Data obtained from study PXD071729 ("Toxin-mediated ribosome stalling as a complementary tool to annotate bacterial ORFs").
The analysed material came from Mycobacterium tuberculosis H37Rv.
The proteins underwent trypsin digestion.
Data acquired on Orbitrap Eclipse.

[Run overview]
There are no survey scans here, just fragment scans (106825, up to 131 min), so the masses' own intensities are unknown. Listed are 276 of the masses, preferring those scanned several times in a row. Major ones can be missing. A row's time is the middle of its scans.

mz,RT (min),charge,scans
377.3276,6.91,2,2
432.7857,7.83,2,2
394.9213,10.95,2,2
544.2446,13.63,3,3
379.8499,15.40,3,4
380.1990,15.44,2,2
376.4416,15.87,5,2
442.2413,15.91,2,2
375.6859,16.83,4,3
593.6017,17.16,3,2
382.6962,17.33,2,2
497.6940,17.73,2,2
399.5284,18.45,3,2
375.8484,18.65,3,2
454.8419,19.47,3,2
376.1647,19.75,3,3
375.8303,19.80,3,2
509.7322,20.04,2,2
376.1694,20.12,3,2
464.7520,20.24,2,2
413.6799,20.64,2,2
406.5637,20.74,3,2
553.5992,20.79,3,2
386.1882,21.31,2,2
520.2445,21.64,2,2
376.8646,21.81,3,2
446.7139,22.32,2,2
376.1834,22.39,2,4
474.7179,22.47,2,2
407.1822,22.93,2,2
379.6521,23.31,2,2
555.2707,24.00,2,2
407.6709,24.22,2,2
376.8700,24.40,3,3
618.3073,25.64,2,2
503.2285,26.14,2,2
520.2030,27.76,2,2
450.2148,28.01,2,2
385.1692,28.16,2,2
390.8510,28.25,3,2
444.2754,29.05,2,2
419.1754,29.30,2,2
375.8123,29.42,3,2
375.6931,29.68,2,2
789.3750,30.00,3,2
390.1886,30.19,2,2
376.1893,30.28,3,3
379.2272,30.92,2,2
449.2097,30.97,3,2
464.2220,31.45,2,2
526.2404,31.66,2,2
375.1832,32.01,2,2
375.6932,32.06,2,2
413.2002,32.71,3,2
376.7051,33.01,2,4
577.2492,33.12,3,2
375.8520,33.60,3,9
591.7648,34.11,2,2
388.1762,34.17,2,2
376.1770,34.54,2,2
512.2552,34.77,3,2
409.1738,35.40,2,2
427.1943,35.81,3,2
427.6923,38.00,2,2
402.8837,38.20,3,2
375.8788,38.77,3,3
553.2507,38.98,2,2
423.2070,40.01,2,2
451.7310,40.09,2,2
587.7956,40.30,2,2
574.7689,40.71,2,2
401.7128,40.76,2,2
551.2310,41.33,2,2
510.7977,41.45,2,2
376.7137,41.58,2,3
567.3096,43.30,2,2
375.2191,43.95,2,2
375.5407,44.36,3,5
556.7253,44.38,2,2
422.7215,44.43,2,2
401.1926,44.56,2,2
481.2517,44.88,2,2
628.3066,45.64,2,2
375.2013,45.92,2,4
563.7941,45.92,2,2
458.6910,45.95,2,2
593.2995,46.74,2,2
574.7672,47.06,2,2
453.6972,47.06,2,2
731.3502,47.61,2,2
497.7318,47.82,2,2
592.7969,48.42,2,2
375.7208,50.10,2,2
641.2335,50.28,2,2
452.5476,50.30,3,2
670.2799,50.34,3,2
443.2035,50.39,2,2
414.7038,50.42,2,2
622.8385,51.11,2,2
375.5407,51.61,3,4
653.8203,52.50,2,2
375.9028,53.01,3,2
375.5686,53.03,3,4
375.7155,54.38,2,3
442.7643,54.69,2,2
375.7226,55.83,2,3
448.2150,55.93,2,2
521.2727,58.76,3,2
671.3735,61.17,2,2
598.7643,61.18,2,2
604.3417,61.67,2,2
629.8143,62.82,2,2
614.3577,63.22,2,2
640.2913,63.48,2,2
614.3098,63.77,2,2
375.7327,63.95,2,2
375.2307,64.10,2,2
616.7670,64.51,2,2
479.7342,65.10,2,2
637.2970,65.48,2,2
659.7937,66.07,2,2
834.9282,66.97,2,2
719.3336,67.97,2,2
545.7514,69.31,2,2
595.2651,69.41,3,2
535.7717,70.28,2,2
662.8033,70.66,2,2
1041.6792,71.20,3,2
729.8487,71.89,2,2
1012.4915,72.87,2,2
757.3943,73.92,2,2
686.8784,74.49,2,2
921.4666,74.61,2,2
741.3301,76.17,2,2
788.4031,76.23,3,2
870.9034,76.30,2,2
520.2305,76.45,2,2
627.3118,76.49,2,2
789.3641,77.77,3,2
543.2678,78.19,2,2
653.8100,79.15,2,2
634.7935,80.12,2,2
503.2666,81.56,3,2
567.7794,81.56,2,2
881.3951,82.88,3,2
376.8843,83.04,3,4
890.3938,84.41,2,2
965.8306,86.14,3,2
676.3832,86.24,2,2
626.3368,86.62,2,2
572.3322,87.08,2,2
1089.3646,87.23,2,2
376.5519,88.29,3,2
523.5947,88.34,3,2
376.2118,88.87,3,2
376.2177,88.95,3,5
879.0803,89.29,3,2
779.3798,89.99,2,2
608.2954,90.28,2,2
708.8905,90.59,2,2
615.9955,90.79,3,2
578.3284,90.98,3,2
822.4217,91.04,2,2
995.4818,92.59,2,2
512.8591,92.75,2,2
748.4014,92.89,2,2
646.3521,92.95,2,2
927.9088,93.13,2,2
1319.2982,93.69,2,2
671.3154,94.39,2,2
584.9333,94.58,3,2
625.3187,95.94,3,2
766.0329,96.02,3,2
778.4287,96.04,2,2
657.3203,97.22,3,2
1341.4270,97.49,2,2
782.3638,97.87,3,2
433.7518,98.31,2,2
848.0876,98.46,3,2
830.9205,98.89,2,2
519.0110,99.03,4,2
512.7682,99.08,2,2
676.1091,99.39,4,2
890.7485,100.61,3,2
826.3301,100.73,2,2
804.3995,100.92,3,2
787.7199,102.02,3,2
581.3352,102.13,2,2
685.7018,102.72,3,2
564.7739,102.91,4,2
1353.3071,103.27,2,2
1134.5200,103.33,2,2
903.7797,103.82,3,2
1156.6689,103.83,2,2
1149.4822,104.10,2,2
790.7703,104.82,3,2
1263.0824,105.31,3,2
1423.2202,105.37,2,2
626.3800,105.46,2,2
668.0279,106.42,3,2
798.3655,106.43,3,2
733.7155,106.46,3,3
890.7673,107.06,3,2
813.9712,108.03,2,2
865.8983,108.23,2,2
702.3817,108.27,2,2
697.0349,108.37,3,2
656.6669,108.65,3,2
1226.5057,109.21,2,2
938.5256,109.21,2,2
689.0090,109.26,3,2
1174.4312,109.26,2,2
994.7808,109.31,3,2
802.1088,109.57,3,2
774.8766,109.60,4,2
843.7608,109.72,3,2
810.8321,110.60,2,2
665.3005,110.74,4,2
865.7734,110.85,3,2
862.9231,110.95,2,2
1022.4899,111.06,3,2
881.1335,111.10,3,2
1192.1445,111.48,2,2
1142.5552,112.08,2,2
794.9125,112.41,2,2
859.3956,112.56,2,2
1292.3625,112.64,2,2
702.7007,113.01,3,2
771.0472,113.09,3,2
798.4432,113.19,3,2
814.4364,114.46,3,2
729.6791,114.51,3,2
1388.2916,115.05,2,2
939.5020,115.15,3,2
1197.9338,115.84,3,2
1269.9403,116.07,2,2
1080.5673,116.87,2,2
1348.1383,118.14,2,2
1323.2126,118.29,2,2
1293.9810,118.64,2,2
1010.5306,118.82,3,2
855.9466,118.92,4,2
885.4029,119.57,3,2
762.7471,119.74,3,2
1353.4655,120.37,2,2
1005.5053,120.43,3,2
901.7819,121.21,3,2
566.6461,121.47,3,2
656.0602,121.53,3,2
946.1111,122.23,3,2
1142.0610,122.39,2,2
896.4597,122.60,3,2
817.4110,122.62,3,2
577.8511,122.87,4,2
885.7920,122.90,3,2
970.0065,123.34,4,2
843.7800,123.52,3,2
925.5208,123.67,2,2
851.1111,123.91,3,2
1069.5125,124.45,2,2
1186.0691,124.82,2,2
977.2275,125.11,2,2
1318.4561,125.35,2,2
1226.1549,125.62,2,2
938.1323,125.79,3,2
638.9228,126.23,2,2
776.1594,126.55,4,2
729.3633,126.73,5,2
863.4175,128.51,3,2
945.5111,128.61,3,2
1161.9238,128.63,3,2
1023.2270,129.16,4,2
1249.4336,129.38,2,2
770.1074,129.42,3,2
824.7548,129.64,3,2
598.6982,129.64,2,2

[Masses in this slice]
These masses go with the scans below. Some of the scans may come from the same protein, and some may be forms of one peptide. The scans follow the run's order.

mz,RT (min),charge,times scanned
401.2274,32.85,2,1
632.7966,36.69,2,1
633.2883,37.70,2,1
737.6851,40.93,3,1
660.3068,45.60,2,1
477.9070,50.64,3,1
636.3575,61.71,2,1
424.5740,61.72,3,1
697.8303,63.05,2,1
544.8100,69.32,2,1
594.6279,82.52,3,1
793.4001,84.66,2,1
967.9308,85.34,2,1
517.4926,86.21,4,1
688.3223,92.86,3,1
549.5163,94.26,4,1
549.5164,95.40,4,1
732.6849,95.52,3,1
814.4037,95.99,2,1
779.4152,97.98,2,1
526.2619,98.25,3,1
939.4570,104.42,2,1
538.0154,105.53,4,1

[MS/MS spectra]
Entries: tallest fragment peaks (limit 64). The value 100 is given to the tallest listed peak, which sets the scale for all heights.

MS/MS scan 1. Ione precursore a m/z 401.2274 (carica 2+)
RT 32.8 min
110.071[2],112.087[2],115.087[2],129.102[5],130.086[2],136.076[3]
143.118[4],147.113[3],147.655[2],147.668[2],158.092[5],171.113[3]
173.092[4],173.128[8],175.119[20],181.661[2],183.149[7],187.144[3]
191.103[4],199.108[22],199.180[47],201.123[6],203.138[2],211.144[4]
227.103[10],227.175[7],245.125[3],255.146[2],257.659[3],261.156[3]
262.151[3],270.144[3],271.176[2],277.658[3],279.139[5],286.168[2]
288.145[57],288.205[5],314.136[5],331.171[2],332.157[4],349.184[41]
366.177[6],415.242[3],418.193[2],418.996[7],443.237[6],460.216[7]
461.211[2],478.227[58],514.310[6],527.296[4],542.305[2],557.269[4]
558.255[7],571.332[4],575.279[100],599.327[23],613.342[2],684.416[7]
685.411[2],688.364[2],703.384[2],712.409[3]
Matches:
1. LLPESSR - 99%
From: Biotin-dependent acetyl-/propionyl-coenzyme A carboxylase beta6 subunit (accD6, P9WQH5) (or a close relative)
Peaks accounted for: {"112.087": "Imm-R-NH3", "158.092": "y1-NH3", "175.119": "y1", "183.149": "int. LP-CO", "199.108": "int. PE-CO", "199.180": "a2", "211.144": "int. LP", "227.103": "int. PE", "227.175": "b2", "245.125": "y2-NH3", "262.151": "y2", "279.139": "y5-H2O^2+", "288.145": "y5^2+", "314.136": "int. PES", "331.171": "y3-H2O", "332.157": "y3-NH3", "349.184": "y3", "460.216": "y4-H2O", "478.227": "y4", "557.269": "y5-H2O", "558.255": "y5-NH3", "575.279": "y5", "688.364": "y6"}

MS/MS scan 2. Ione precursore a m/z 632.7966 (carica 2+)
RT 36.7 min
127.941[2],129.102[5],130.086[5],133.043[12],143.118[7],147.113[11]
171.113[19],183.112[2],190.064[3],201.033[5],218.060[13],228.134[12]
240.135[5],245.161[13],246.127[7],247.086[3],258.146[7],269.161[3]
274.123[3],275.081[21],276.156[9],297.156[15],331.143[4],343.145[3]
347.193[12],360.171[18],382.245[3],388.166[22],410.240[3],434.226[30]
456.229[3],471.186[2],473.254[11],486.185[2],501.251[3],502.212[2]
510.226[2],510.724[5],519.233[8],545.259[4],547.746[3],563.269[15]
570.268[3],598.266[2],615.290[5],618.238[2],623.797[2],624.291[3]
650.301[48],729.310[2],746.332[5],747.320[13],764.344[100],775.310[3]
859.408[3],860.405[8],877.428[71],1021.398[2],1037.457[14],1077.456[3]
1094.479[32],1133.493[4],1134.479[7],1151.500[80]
Matches:
1. LGGC[+57.0215]LNSESAEK - 99%
From: Biotin-dependent acetyl-/propionyl-coenzyme A carboxylase beta6 subunit (accD6, P9WQH5)
Peaks accounted for: {"129.102": "y1-H2O", "130.086": "y1-NH3", "133.043": "Imm-C(cam)", "143.118": "a2", "147.113": "y1", "171.113": "b2", "190.064": "int. GC[+57.0215]-CO", "218.060": "int. GC[+57.0215]", "228.134": "b3", "246.127": "int. C[+57.0215]L-CO", "258.146": "y2-H2O", "274.123": "int. C[+57.0215]L", "275.081": "int. GGC[+57.0215]", "276.156": "y2", "331.143": "int. GC[+57.0215]L", "347.193": "y3", "360.171": "a4", "388.166": "b4", "434.226": "y4", "473.254": "a5", "501.251": "b5", "510.226": "y9-H2O^2+", "510.724": "y9-NH3^2+", "519.233": "y9^2+", "545.259": "y5-H2O", "547.746": "y10^2+", "563.269": "y5", "598.266": "b6-NH3", "615.290": "b6", "623.797": "parent-H2O^2+", "650.301": "y6", "746.332": "y7-H2O", "747.320": "y7-NH3", "764.344": "y7", "860.405": "y8-NH3", "877.428": "y8", "1037.457": "y9", "1077.456": "y10-NH3", "1094.479": "y10", "1133.493": "y11-H2O", "1134.479": "y11-NH3", "1151.500": "y11"}

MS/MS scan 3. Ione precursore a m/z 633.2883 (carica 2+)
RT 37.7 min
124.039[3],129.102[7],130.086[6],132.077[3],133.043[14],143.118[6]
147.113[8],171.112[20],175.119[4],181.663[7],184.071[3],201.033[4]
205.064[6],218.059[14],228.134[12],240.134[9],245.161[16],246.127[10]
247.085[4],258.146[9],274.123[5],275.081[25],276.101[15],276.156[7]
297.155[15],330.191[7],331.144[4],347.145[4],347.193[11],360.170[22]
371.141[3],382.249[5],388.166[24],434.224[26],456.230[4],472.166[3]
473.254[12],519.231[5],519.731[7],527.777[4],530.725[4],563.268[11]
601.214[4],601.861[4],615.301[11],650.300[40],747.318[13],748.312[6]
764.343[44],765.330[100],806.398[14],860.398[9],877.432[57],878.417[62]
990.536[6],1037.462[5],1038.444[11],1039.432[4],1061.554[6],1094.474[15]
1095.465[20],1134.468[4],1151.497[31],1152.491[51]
Against scan 2, the neutral mass is about 0.98 Da heavier. Shared peaks include scan 2's b3, b4, y1, y2, y3, y4, y5 and y6. Moved by the same mass, divided by the ion's charge: that scan's y7 to 765.330, y8 to 878.417, y9 to 1038.444, y9^2+ to 519.731, y10 to 1095.465.
Matches:
1. LGGC[+57.0215]LN[+0.9840]SESAEK - 98%
From: Biotin-dependent acetyl-/propionyl-coenzyme A carboxylase beta6 subunit (accD6, P9WQH5)
Peaks accounted for: {"129.102": "y1-H2O", "130.086": "y1-NH3", "133.043": "Imm-C(cam)", "143.118": "a2", "147.113": "y1", "171.112": "b2", "218.059": "int. GC[+57.0215]", "228.134": "b3", "246.127": "int. C[+57.0215]L-CO", "258.146": "y2-H2O", "274.123": "int. C[+57.0215]L", "275.081": "int. GGC[+57.0215]", "276.156": "y2", "331.144": "int. GC[+57.0215]L", "347.193": "y3", "360.170": "a4", "388.166": "b4", "434.224": "y4", "519.731": "y9^2+", "563.268": "y5", "650.300": "y6", "747.318": "y7-H2O", "748.312": "y7-NH3", "765.330": "y7", "860.398": "y8-H2O", "878.417": "y8", "1038.444": "y9", "1095.465": "y10", "1134.468": "y11-H2O", "1152.491": "y11"}

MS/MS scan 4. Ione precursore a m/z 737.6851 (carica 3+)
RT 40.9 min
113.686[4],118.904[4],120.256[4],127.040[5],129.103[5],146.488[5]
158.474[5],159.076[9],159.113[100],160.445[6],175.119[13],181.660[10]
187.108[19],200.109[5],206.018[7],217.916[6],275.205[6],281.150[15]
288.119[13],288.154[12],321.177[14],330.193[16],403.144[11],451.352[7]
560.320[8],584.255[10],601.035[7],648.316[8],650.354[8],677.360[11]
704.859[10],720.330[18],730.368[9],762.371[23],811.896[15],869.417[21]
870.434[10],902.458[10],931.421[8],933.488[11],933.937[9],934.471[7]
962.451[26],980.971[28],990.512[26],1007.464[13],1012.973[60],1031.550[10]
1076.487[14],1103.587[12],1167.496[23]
Matches:
1. SVTGEDVDM[+15.9949]ASLGGPETHHKK - 99%
From: Biotin-dependent acetyl-/propionyl-coenzyme A carboxylase beta6 subunit (accD6, P9WQH5)
Peaks accounted for: {"129.103": "y1-H2O", "159.076": "int. TG", "159.113": "a2", "187.108": "b2", "275.205": "y2", "288.119": "int. TGE", "288.154": "b3", "403.144": "int. TGED", "704.859": "y13^2+", "730.368": "y14-CH4SO^2+", "762.371": "y14^2+", "811.896": "y15^2+", "869.417": "y16^2+", "933.488": "y8", "933.937": "y17^2+", "962.451": "y18^2+", "980.971": "y19-CH4SO^2+", "990.512": "y9", "1012.973": "y19^2+", "1103.587": "y10"}

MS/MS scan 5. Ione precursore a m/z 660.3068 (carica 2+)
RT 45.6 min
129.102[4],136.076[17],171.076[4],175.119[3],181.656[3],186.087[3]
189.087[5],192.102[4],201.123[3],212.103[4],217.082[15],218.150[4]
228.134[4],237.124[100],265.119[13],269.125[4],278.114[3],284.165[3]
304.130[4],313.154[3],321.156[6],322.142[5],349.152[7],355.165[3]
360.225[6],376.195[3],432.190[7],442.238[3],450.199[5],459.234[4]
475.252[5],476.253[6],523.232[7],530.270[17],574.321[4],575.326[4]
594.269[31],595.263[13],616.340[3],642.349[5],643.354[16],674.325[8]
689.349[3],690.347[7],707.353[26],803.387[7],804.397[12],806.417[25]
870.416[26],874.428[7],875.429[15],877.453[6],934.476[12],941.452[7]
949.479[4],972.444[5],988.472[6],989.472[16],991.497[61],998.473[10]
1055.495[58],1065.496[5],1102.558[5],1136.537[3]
Matches:
1. TYGGAYIAM[+15.9949]NSR - 99%
From: Biotin-dependent acetyl-/propionyl-coenzyme A carboxylase beta6 subunit (accD6, P9WQH5)
Peaks accounted for: {"136.076": "Imm-Y", "175.119": "y1", "186.087": "int. GGA", "237.124": "a2", "265.119": "b2", "278.114": "int. YGG", "304.130": "b3-H2O", "322.142": "b3", "349.152": "int. YGGA", "376.195": "y3", "432.190": "b5-H2O", "450.199": "b5", "459.234": "y4-CH4SO", "523.232": "y4", "530.270": "y5-CH4SO", "594.269": "y5", "643.354": "y6-CH4SO", "707.353": "y6", "806.417": "y7-CH4SO", "870.416": "y7", "877.453": "y8-CH4SO", "934.476": "y9-CH4SO", "941.452": "y8", "991.497": "y10-CH4SO", "998.473": "y9", "1055.495": "y10"}
Further peaks fit a co-eluting peptide: TDLNANDVDAAAK, charge 2, m/z 659.32; its peaks: b2 217.082, y2 218.150, y4 360.225, y5 475.252, y6 574.321, y7 689.349, y8 803.387, y9 874.428, y10 988.472

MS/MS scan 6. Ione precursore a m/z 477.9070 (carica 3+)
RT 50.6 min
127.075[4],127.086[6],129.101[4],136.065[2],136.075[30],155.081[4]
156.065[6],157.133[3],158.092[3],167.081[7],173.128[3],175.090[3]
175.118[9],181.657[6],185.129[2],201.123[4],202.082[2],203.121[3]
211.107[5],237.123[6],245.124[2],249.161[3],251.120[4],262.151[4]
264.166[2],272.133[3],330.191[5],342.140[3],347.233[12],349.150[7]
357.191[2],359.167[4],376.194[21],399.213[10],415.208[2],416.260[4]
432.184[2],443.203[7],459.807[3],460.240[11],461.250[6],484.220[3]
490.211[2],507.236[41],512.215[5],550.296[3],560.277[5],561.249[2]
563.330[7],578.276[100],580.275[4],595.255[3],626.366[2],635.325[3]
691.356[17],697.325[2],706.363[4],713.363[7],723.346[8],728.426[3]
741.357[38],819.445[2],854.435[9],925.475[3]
Matches:
1. KTYGGAYIAMNSR - 99%
From: Biotin-dependent acetyl-/propionyl-coenzyme A carboxylase beta6 subunit (accD6, P9WQH5)
Peaks accounted for: {"136.075": "Imm-Y", "157.133": "int. IA-CO", "158.092": "y1-NH3", "175.118": "y1", "185.129": "int. IA", "202.082": "int. NS", "245.124": "y2-NH3", "262.151": "y2", "349.150": "int. YGGA", "359.167": "y3-NH3", "376.194": "y3", "490.211": "y4-NH3", "507.236": "y4", "560.277": "b6-H2O", "561.249": "y5-NH3", "578.276": "y5", "691.356": "y6", "713.363": "a7", "723.346": "b7-H2O", "741.357": "b7", "854.435": "b8", "925.475": "b9"}

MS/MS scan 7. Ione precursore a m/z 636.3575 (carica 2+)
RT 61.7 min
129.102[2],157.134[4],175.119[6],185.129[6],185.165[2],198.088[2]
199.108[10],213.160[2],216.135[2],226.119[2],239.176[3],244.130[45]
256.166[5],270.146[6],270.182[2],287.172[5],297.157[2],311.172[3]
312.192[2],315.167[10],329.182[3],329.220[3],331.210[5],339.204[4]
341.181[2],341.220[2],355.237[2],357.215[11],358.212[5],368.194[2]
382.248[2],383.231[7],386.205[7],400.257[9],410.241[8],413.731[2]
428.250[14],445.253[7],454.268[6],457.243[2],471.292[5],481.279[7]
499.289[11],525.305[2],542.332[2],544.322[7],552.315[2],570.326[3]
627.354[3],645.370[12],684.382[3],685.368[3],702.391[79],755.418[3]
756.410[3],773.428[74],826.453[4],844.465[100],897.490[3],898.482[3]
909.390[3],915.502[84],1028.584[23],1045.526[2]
Matches:
1. SGVLAAAGTVNGVR - 99%
From: Biotin-dependent acetyl-/propionyl-coenzyme A carboxylase beta6 subunit (accD6, P9WQH5)
Peaks accounted for: {"157.134": "int. LA-CO", "175.119": "y1", "185.129": "int. LA", "185.165": "int. VL-CO", "213.160": "int. VL", "216.135": "a3", "226.119": "b3-H2O", "244.130": "b3", "256.166": "int. LAA", "270.182": "int. GVL", "297.157": "int. TVN-H2O", "315.167": "int. TVN", "329.182": "int. AGTV", "329.220": "a4", "331.210": "y3", "339.204": "b4-H2O", "341.220": "int. GVLA", "355.237": "int. VLAA", "357.215": "b4", "400.257": "a5", "410.241": "b5-H2O", "413.731": "y9-H2O^2+", "428.250": "b5", "445.253": "y4", "471.292": "a6", "481.279": "b6-H2O", "499.289": "b6", "542.332": "a7", "544.322": "y5", "552.315": "b7-H2O", "570.326": "b7", "627.354": "b8", "645.370": "y6", "684.382": "y7-H2O", "685.368": "y7-NH3", "702.391": "y7", "755.418": "y8-H2O", "773.428": "y8", "826.453": "y9-H2O", "844.465": "y9", "897.490": "y10-H2O", "898.482": "y10-NH3", "915.502": "y10", "1028.584": "y11"}

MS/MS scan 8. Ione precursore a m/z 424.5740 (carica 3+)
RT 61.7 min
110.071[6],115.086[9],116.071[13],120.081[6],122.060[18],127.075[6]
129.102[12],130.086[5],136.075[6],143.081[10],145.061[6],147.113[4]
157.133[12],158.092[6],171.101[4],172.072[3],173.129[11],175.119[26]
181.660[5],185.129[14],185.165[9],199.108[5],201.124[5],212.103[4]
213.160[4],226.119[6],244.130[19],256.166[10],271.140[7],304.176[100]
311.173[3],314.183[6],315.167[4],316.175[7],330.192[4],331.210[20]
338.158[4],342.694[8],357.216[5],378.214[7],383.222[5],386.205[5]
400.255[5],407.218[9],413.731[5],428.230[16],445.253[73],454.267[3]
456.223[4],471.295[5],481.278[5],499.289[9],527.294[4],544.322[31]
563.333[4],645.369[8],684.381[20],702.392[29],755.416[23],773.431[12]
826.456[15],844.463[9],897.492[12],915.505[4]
The same neutral mass as scan 7, at another charge and at about the same time. Shared peaks include that scan's y3, y4, y5, y6, y7, y8, y9 and y10.
Matches:
1. SGVLAAAGTVNGVR - 99%
From: Biotin-dependent acetyl-/propionyl-coenzyme A carboxylase beta6 subunit (accD6, P9WQH5)
Peaks accounted for: {"115.086": "int. AA-CO", "143.081": "int. AA", "145.061": "b2", "157.133": "int. LA-CO", "158.092": "y1-NH3", "172.072": "int. NG", "173.129": "int. TV-CO", "175.119": "y1", "185.129": "int. LA", "185.165": "int. VL-CO", "201.124": "int. TV", "213.160": "int. VL", "226.119": "b3-H2O", "244.130": "b3", "256.166": "int. LAA", "271.140": "int. VNG", "314.183": "y3-NH3", "315.167": "int. TVN", "331.210": "y3", "342.694": "y7-H2O^2+", "357.216": "b4", "378.214": "y8-H2O^2+", "413.731": "y9-H2O^2+", "428.230": "y4-NH3", "445.253": "y4", "471.295": "a6", "481.278": "b6-H2O", "499.289": "b6", "527.294": "y5-NH3", "544.322": "y5", "645.369": "y6", "684.381": "y7-H2O", "702.392": "y7", "755.416": "y8-H2O", "773.431": "y8", "826.456": "y9-H2O", "844.463": "y9", "897.492": "y10-H2O", "915.505": "y10"}

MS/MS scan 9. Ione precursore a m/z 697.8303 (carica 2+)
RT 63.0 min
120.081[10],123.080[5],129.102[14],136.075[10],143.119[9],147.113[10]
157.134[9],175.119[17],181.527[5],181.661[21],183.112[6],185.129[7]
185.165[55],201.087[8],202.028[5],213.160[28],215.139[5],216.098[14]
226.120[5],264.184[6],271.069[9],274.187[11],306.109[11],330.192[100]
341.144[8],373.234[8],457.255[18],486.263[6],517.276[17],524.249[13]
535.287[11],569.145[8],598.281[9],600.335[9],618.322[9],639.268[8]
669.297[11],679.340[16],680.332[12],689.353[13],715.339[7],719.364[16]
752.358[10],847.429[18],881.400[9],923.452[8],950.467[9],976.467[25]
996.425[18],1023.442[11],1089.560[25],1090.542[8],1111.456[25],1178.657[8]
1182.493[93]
Matches:
1. IVADDELDAYDR - 90%
From: Biotin-dependent acetyl-/propionyl-coenzyme A carboxylase beta6 subunit (accD6, P9WQH5)
Peaks accounted for: {"136.075": "Imm-Y", "175.119": "y1", "185.165": "a2", "213.160": "b2", "524.249": "y4", "639.268": "y5", "752.358": "y6", "881.400": "y7", "996.425": "y8", "1111.456": "y9", "1182.493": "y10"}

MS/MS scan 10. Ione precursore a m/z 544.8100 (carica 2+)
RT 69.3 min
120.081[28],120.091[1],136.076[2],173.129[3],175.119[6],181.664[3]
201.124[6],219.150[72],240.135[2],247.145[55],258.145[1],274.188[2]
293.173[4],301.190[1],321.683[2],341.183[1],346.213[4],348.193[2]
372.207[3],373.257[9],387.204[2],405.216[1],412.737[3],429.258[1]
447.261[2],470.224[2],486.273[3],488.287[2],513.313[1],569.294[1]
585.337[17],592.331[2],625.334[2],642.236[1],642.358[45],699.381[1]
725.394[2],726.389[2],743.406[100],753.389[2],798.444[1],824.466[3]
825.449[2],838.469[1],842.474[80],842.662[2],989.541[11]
Matches:
1. VFVTGPDVVR - 99%
From: Biotin-dependent acetyl-/propionyl-coenzyme A carboxylase beta6 subunit (accD6, P9WQH5)
Peaks accounted for: {"120.081": "Imm-F", "173.129": "int. VT-CO", "175.119": "y1", "201.124": "int. VT", "219.150": "a2", "240.135": "int. VTG-H2O", "247.145": "b2", "258.145": "int. VTG", "274.188": "y2", "293.173": "y5^2+", "321.683": "y6^2+", "346.213": "b3", "348.193": "int. FVT", "372.207": "y7^2+", "373.257": "y3", "405.216": "int. FVTG", "412.737": "y8-H2O^2+", "447.261": "b4", "486.273": "b5-H2O", "488.287": "y4", "585.337": "y5", "625.334": "y6-NH3", "642.358": "y6", "725.394": "y7-H2O", "743.406": "y7", "824.466": "y8-H2O", "825.449": "y8-NH3", "842.474": "y8", "989.541": "y9"}

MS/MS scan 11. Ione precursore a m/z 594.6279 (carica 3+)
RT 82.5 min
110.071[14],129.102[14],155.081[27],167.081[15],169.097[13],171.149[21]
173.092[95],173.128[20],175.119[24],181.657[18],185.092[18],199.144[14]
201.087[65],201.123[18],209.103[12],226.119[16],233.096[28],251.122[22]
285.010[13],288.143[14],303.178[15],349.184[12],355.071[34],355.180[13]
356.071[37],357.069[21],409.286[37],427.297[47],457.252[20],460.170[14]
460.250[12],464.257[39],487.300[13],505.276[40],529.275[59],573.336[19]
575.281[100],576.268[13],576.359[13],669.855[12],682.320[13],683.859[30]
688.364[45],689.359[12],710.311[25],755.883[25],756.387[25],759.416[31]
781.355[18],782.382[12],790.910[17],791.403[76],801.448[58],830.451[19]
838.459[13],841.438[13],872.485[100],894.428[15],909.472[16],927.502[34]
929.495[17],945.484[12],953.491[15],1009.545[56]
Compared with scan 1, the neutral mass is about 980.42 Da heavier. Shared peaks include that scan's y1, y3, y5, y5^2+ and y6.
Matches:
1. AEAGDTDIHALLPESSR - 99%
From: Biotin-dependent acetyl-/propionyl-coenzyme A carboxylase beta6 subunit (accD6, P9WQH5)
Peaks accounted for: {"110.071": "Imm-H", "173.092": "a2", "175.119": "y1", "201.087": "b2", "209.103": "int. HA", "288.143": "y5^2+", "349.184": "y3", "505.276": "y9^2+", "575.281": "y5", "669.855": "y12^2+", "688.364": "y6", "755.883": "y14^2+", "756.387": "y14^2+ isotope", "791.403": "y15^2+", "801.448": "y7", "872.485": "y8", "1009.545": "y9"}

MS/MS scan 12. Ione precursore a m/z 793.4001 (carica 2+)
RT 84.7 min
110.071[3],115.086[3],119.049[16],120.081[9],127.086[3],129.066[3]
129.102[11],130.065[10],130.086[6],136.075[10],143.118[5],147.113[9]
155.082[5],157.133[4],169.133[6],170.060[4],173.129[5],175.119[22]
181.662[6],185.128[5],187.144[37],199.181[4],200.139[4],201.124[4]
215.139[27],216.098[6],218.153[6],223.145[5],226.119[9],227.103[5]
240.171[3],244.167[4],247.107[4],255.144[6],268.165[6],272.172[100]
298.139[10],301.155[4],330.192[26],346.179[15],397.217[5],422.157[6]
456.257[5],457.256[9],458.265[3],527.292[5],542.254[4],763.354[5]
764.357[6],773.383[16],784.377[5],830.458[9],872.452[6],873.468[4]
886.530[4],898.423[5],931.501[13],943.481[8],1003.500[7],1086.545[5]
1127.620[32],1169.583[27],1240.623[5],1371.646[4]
Matches:
1. TIMAPEAVGESLDPR - 99%
From: Biotin-dependent acetyl-/propionyl-coenzyme A carboxylase beta6 subunit (accD6, P9WQH5)
Peaks accounted for: {"173.129": "int. SL-CO", "175.119": "y1", "187.144": "a2", "201.124": "int. SL", "215.139": "b2", "227.103": "int. PE", "255.144": "y2-NH3", "272.172": "y2", "298.139": "int. APE", "346.179": "b3", "773.383": "y7", "784.377": "parent-H2O^2+", "872.452": "y8", "943.481": "y9", "1169.583": "y11", "1240.623": "y12", "1371.646": "y13"}

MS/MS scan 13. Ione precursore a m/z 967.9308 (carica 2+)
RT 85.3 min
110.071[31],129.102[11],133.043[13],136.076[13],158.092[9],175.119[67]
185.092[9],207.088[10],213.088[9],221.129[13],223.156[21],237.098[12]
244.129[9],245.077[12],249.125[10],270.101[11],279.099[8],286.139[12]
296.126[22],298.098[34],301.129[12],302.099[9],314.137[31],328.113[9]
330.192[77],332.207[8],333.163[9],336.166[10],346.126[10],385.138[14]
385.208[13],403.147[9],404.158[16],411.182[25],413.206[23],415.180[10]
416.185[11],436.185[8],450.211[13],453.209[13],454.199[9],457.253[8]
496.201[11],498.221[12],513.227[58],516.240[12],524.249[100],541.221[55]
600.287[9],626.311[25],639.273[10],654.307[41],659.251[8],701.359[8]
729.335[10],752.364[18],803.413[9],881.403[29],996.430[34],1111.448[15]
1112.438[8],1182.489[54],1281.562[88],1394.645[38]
Relative to scan 9, this peptide measures about 540.20 Da heavier. Shared peaks include that scan's y1, y4, y5, y6, y7, y8, y9 and y10.
Matches:
1. SGVC[+57.0215]HIVADDELDAYDR - 99%
From: Biotin-dependent acetyl-/propionyl-coenzyme A carboxylase beta6 subunit (accD6, P9WQH5)
Peaks accounted for: {"110.071": "Imm-H", "133.043": "Imm-C(cam)", "136.076": "Imm-Y", "158.092": "y1-NH3", "175.119": "y1", "244.129": "b3", "245.077": "int. DE", "270.101": "int. C[+57.0215]H-CO", "279.099": "int. YD", "286.139": "int. VAD", "298.098": "int. C[+57.0215]H", "302.099": "int. ADD", "404.158": "b4", "411.182": "int. C[+57.0215]HI", "436.185": "y3-NH3", "453.209": "y3", "513.227": "a5", "524.249": "y4", "541.221": "b5", "626.311": "a6", "639.273": "y5", "654.307": "b6", "752.364": "y6", "881.403": "y7", "996.430": "y8", "1111.448": "y9", "1182.489": "y10", "1281.562": "y11", "1394.645": "y12"}

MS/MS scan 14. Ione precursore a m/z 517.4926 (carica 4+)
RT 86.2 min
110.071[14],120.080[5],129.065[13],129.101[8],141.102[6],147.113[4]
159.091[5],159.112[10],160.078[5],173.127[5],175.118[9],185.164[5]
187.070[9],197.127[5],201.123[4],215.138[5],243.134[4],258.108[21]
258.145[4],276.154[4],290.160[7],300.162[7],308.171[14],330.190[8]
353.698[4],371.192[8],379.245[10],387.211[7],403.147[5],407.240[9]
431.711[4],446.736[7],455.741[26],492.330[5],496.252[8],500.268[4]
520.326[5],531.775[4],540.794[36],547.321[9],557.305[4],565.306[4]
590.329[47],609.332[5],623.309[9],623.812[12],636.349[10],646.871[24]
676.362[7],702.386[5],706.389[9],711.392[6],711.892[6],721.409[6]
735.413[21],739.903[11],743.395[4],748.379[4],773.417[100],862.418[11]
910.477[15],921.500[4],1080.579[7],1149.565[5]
Matches:
1. SVTGEDVDMASLGGPETHHK - 60%
From: Biotin-dependent acetyl-/propionyl-coenzyme A carboxylase beta6 subunit (accD6, P9WQH5), if the peptide is right
Peaks accounted for: {"110.071": "Imm-H", "129.101": "y1-H2O", "147.113": "y1", "159.112": "a2", "431.711": "y8^2+", "531.775": "y10^2+", "623.812": "y12-H2O^2+", "748.379": "y6", "862.418": "y8"}
Further peaks fit a co-eluting peptide: AGELVGLHPEATISR, charge 3, m/z 517.28; its peaks: b2 129.065, y1 175.118, b3 258.108, b4 371.192, y5 547.321, y6 676.362, y7 773.417, y8 910.477, y10 1080.579

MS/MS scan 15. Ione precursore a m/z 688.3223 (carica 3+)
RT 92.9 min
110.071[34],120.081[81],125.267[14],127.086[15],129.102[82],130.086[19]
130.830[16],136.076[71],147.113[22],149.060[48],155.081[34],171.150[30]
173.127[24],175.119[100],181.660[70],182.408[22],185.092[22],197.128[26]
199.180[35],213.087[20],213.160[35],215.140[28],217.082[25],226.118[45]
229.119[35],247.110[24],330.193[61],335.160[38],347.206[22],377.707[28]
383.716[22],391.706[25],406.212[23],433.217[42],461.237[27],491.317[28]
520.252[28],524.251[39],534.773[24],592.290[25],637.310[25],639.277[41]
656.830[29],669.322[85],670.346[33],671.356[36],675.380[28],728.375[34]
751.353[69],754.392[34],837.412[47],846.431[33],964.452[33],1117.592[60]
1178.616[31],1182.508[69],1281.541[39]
Relative to scan 13, this peptide measures about 128.10 Da heavier. The peaks in common include that scan's y1, y4, y5, y10 and y11. Moved by the same mass: scan 13's b5 to 669.322 (b6 here).
Matches:
1. KSGVC[+57.0215]HIVADDELDAYDR - 90%
From: Biotin-dependent acetyl-/propionyl-coenzyme A carboxylase beta6 subunit (accD6, P9WQH5)
Peaks accounted for: {"110.071": "Imm-H", "136.076": "Imm-Y", "175.119": "y1", "335.160": "b6^2+", "391.706": "b7^2+", "524.251": "y4", "639.277": "y5", "669.322": "b6", "1182.508": "y10", "1281.541": "y11"}

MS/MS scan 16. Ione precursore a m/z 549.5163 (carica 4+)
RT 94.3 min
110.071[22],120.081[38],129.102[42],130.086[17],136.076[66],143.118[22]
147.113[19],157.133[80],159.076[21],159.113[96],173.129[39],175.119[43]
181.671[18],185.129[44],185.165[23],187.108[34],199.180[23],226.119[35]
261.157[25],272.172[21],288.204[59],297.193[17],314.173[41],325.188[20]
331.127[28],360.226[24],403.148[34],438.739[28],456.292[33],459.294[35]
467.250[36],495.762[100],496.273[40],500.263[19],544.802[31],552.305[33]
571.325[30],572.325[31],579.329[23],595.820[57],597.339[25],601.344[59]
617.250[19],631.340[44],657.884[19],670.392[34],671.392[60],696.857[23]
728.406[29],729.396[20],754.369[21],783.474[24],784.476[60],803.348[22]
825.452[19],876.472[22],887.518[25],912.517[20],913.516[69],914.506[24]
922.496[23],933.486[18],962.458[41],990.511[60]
Relative to scan 4, this peptide measures about 16.00 Da lighter. The peaks in common include that scan's b2, y8 and y9. Shifted by that mass, divided by the ion's charge: that scan's y13^2+ to 696.857, y14^2+ to 754.369.
Matches:
1. SVTGEDVDMASLGGPETHHKK - 99%
From: Biotin-dependent acetyl-/propionyl-coenzyme A carboxylase beta6 subunit (accD6, P9WQH5)
Peaks accounted for: {"110.071": "Imm-H", "129.102": "y1-H2O", "130.086": "y1-NH3", "147.113": "y1", "159.113": "a2", "187.108": "b2", "325.188": "int. LGGP", "403.148": "int. TGED", "438.739": "y7^2+", "467.250": "y8^2+", "495.762": "y9^2+", "552.305": "y10^2+", "595.820": "y11^2+", "631.340": "y12^2+", "696.857": "y13^2+", "754.369": "y14^2+", "803.348": "b8", "876.472": "y7", "933.486": "y8", "990.511": "y9"}
Further peaks fit a co-eluting peptide: ALEIVDALPR, charge 2, m/z 548.82; its peaks: y1 175.119, b2 185.129, y2 272.172, b3 314.173, y4 456.292, y5 571.325, y6 670.392, y7 783.474, y8 912.517

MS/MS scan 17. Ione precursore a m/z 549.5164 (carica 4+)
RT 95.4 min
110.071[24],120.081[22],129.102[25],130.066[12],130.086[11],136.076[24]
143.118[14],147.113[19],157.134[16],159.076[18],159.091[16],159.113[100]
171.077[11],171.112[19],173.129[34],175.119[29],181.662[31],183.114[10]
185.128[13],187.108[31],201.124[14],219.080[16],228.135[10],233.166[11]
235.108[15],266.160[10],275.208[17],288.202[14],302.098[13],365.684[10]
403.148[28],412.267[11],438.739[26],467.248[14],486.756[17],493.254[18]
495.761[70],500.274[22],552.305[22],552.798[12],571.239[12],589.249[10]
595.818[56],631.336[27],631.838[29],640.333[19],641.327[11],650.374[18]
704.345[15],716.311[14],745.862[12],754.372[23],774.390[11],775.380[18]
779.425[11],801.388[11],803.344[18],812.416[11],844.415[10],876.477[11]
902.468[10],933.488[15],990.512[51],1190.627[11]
The same precursor as scan 16. The peaks in common include scan 16's y8, y8^2+, y9, y9^2+, y10^2+, y11^2+, y12^2+ and y14^2+.
Matches:
1. SVTGEDVDMASLGGPETHHKK - 99%
From: Biotin-dependent acetyl-/propionyl-coenzyme A carboxylase beta6 subunit (accD6, P9WQH5)
Peaks accounted for: {"110.071": "Imm-H", "129.102": "y1-H2O", "130.086": "y1-NH3", "143.118": "int. LG-CO", "147.113": "y1", "159.076": "int. TG", "159.113": "a2", "171.112": "int. LG", "173.129": "int. VT-CO", "183.114": "int. VT-H2O", "187.108": "b2", "201.124": "int. VT", "228.135": "int. LGG", "266.160": "int. HK", "275.208": "y2", "302.098": "int. GED", "403.148": "int. TGED", "412.267": "y3", "438.739": "y7^2+", "467.248": "y8^2+", "486.756": "y9-H2O^2+", "495.761": "y9^2+", "552.305": "y10^2+", "571.239": "b6-H2O", "589.249": "b6", "595.818": "y11^2+", "631.336": "y12^2+", "631.838": "y12^2+ isotope", "650.374": "y5", "745.862": "y14-NH3^2+", "754.372": "y14^2+", "779.425": "y6", "803.344": "b8", "876.477": "y7", "933.488": "y8", "990.512": "y9", "1190.627": "y11"}

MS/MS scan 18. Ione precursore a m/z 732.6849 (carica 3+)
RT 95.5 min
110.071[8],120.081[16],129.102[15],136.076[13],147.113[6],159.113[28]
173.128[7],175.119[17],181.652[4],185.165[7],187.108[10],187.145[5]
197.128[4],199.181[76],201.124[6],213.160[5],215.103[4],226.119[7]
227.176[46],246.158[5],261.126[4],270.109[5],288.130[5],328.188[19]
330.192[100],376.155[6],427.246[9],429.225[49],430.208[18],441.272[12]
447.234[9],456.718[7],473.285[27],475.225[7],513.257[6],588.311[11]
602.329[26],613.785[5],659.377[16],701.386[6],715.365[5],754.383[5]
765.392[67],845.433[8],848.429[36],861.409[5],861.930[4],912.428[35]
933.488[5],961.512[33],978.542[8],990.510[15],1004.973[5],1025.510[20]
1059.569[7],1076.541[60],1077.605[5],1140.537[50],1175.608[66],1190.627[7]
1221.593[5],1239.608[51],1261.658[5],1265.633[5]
Matches:
1. SVTGEDVDMASLGGPETHHKK via the M+1 peak - 85%
From: Biotin-dependent acetyl-/propionyl-coenzyme A carboxylase beta6 subunit (accD6, P9WQH5)
Peaks accounted for: {"110.071": "Imm-H", "129.102": "y1-H2O", "147.113": "y1", "159.113": "a2", "187.108": "b2", "861.409": "y16^2+", "933.488": "y8", "990.510": "y9", "1004.973": "y19^2+", "1190.627": "y11", "1261.658": "y12"}

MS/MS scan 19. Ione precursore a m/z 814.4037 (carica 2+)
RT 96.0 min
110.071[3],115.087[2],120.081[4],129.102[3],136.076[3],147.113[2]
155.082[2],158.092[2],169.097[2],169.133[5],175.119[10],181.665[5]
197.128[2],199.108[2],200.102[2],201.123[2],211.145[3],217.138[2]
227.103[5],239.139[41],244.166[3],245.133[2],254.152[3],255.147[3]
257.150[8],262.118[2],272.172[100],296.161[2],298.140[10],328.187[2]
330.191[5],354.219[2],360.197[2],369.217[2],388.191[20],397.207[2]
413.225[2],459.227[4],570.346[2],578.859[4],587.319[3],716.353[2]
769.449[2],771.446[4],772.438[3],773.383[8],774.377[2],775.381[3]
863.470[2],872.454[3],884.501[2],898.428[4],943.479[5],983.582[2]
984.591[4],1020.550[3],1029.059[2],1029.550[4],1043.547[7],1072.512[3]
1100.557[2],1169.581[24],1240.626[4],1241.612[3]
Compared with scan 12, the neutral mass is about 42.01 Da heavier. Shared peaks include that scan's y1, y2, y7, y8, y9, y11 and y12. Moved by the same mass: scan 12's b2 to 257.150, b3 to 388.191.
Matches:
1. [+42.0106]-TIMAPEAVGESLDPR - 99%
From: Biotin-dependent acetyl-/propionyl-coenzyme A carboxylase beta6 subunit (accD6, P9WQH5)
Peaks accounted for: {"158.092": "y1-NH3", "169.097": "int. AP", "175.119": "y1", "199.108": "int. PE-CO", "201.123": "int. SL", "217.138": "int. IM-CO", "227.103": "int. PE", "239.139": "b2-H2O", "245.133": "int. IM", "255.147": "y2-NH3", "257.150": "b2", "272.172": "y2", "298.140": "int. APE", "360.197": "a3", "388.191": "b3", "397.207": "int. PEAV", "413.225": "int. IMAP", "459.227": "b4", "587.319": "y5", "716.353": "y6", "773.383": "y7", "872.454": "y8", "943.479": "y9", "1072.512": "y10", "1169.581": "y11", "1240.626": "y12", "1241.612": "b12"}

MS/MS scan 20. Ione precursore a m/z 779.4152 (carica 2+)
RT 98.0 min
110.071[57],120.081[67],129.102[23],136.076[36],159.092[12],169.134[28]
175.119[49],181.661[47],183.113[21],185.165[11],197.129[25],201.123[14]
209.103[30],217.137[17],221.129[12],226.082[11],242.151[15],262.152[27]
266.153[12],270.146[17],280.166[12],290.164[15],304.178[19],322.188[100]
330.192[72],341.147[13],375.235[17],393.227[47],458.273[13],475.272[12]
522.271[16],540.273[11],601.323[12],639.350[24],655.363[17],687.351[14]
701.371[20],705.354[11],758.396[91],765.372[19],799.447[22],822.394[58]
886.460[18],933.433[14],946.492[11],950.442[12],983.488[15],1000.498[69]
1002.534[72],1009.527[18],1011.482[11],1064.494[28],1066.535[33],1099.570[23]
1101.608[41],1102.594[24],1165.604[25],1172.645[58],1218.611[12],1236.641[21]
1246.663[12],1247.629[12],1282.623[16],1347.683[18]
Matches:
1. ALHAVGQVFEAM[+15.9949]IR - 90%
From: Biotin-dependent acetyl-/propionyl-coenzyme A carboxylase beta6 subunit (accD6, P9WQH5)
Peaks accounted for: {"110.071": "Imm-H", "120.081": "Imm-F", "175.119": "y1", "304.178": "b3-H2O", "322.188": "b3", "393.227": "b4", "687.351": "y12^2+", "1002.534": "y9-CH4SO", "1066.535": "y9", "1101.608": "y10-CH4SO", "1165.604": "y10", "1172.645": "y11-CH4SO", "1236.641": "y11"}

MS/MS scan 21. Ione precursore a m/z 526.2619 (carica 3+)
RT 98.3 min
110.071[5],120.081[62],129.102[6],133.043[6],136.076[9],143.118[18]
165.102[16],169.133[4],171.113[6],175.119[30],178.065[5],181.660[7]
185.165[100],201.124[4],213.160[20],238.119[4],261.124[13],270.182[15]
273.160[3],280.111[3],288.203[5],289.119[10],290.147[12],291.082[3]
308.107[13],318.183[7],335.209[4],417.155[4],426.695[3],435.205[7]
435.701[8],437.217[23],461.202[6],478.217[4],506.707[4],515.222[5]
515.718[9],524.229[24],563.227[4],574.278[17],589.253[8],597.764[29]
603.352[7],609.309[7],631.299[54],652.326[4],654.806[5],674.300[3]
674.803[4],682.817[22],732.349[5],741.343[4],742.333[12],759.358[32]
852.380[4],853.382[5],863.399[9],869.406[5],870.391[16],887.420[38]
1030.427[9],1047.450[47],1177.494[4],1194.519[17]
Matches:
1. LVGLFC[+57.0215]QQGHFDR - 99%
From: Biotin-dependent acetyl-/propionyl-coenzyme A carboxylase beta6 subunit (accD6, P9WQH5)
Peaks accounted for: {"110.071": "Imm-H", "120.081": "Imm-F", "133.043": "Imm-C(cam)", "143.118": "int. GL-CO", "171.113": "int. GL", "175.119": "y1", "185.165": "a2", "213.160": "b2", "270.182": "b3", "280.111": "int. FC[+57.0215]-CO", "290.147": "y2", "308.107": "int. FC[+57.0215]", "318.183": "int. GLF", "417.155": "int. C[+57.0215]QQ", "435.205": "y7-H2O^2+", "435.701": "y7-NH3^2+", "437.217": "y3", "478.217": "int. GLFC[+57.0215]", "515.222": "y8-H2O^2+", "515.718": "y8-NH3^2+", "524.229": "y8^2+", "574.278": "y4", "589.253": "y9-NH3^2+", "597.764": "y9^2+", "631.299": "y5", "674.300": "y11-NH3^2+", "674.803": "y11-NH3^2+ isotope", "682.817": "y11^2+", "732.349": "y12^2+", "741.343": "y6-H2O", "742.333": "y6-NH3", "759.358": "y6", "869.406": "y7-H2O", "870.391": "y7-NH3", "887.420": "y7", "1030.427": "y8-NH3", "1047.450": "y8", "1177.494": "y9-NH3", "1194.519": "y9"}

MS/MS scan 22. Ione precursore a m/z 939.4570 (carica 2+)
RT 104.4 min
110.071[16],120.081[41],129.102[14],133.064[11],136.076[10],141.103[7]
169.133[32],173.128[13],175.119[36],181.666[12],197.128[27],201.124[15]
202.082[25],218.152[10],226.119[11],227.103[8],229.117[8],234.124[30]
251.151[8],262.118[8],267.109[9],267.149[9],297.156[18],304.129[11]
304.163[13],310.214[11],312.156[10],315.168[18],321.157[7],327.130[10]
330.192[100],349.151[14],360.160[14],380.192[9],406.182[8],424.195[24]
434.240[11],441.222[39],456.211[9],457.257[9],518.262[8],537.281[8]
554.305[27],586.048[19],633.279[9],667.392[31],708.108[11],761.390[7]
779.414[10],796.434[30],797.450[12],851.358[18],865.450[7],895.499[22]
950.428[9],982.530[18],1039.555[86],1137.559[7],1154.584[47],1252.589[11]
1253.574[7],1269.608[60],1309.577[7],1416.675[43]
Matches:
1. LSNFFDDGSVELLHER - 99%
From: Biotin-dependent acetyl-/propionyl-coenzyme A carboxylase beta6 subunit (accD6, P9WQH5)
Peaks accounted for: {"110.071": "Imm-H", "120.081": "Imm-F", "173.128": "a2", "175.119": "y1", "201.124": "b2", "202.082": "int. SN", "229.117": "int. VE", "234.124": "int. NF-CO", "251.151": "int. LH", "262.118": "int. NF", "267.109": "int. HE", "297.156": "b3-H2O", "304.163": "y2", "315.168": "b3", "349.151": "int. SNF", "380.192": "int. LHE", "424.195": "y3-NH3", "441.222": "y3", "537.281": "y4-NH3", "554.305": "y4", "667.392": "y5", "779.414": "y6-NH3", "796.434": "y6", "895.499": "y7", "982.530": "y8", "1039.555": "y9", "1137.559": "y10-NH3", "1154.584": "y10", "1252.589": "y11-NH3", "1269.608": "y11", "1416.675": "y12"}
Further peaks fit a co-eluting peptide: DGSPVIMDLVSMDNADAK, charge 2, m/z 939.44; its peaks: y2 218.152, b5 456.211, y5 518.262, y8 851.358, y9 950.428, y12 1309.577

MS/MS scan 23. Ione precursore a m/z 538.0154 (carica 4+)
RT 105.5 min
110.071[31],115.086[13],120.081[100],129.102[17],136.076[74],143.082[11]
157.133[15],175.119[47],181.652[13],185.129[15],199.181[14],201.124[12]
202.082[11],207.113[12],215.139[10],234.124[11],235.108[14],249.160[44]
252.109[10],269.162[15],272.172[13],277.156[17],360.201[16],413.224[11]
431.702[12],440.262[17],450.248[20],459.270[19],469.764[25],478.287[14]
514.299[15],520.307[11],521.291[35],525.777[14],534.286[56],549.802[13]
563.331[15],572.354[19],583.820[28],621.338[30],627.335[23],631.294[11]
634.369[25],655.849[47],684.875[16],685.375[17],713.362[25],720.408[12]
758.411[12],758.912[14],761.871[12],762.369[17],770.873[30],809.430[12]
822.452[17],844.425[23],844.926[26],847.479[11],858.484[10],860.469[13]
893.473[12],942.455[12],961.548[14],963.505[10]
Matches:
1. LSNFFDDGSVELLHERDR - 99%
From: Biotin-dependent acetyl-/propionyl-coenzyme A carboxylase beta6 subunit (accD6, P9WQH5)
Peaks accounted for: {"110.071": "Imm-H", "120.081": "Imm-F", "175.119": "y1", "201.124": "b2", "413.224": "y6^2+", "469.764": "y7^2+", "525.777": "y8-NH3^2+", "534.286": "y8^2+", "583.820": "y9^2+", "627.335": "y10^2+", "655.849": "y11^2+", "713.362": "y12^2+", "761.871": "y13-H2O^2+", "762.369": "y13-NH3^2+", "770.873": "y13^2+"}
Further peaks fit a co-eluting peptide: HIVAAEVASYLVGQR, charge 3, m/z 538.30; its peaks: y3 360.201, y4 459.270, y5 572.354, b6 621.338, b7 720.408, y7 822.452

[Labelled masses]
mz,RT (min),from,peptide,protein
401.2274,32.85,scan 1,LLPESSR,accD6 (or a close relative)
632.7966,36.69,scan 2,LGGC[+57.0215]LNSESAEK,accD6
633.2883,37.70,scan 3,LGGC[+57.0215]LN[+0.9840]SESAEK,accD6
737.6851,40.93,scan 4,SVTGEDVDM[+15.9949]ASLGGPETHHKK,accD6
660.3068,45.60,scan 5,TYGGAYIAM[+15.9949]NSR,accD6
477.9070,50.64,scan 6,KTYGGAYIAMNSR,accD6
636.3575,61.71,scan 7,SGVLAAAGTVNGVR,accD6
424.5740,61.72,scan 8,SGVLAAAGTVNGVR,accD6
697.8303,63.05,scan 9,IVADDELDAYDR,accD6
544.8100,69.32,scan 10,VFVTGPDVVR,accD6
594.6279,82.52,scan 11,AEAGDTDIHALLPESSR,accD6
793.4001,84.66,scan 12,TIMAPEAVGESLDPR,accD6
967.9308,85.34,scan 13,SGVC[+57.0215]HIVADDELDAYDR,accD6
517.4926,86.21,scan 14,SVTGEDVDMASLGGPETHHK (uncertain),"accD6, if the peptide is right"
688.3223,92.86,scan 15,KSGVC[+57.0215]HIVADDELDAYDR,accD6
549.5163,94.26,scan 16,SVTGEDVDMASLGGPETHHKK,accD6
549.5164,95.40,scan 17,SVTGEDVDMASLGGPETHHKK,accD6
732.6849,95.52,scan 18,SVTGEDVDMASLGGPETHHKK via the M+1 peak,accD6
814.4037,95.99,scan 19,[+42.0106]-TIMAPEAVGESLDPR,accD6
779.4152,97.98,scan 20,ALHAVGQVFEAM[+15.9949]IR,accD6
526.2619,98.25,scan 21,LVGLFC[+57.0215]QQGHFDR,accD6
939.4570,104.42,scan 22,LSNFFDDGSVELLHER,accD6
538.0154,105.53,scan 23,LSNFFDDGSVELLHERDR,accD6

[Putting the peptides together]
- Scans 1, 2, 3, 4, 5, 6, 7, 8, 9, 10, 11, 12, 13, 15, 16, 17, 18, 19, 20, 21, 22 and 23: 16 peptides of Biotin-dependent acetyl-/propionyl-coenzyme A carboxylase beta6 subunit (accD6, P9WQH5). These scans cover residues 2-16, 22-53, 107-120, 157-204, 208-220, 223-239, 291-302 and 362-374 of its 473 residues. 1 of the peptides could also come from a close relative. Scan 14 may belong here too.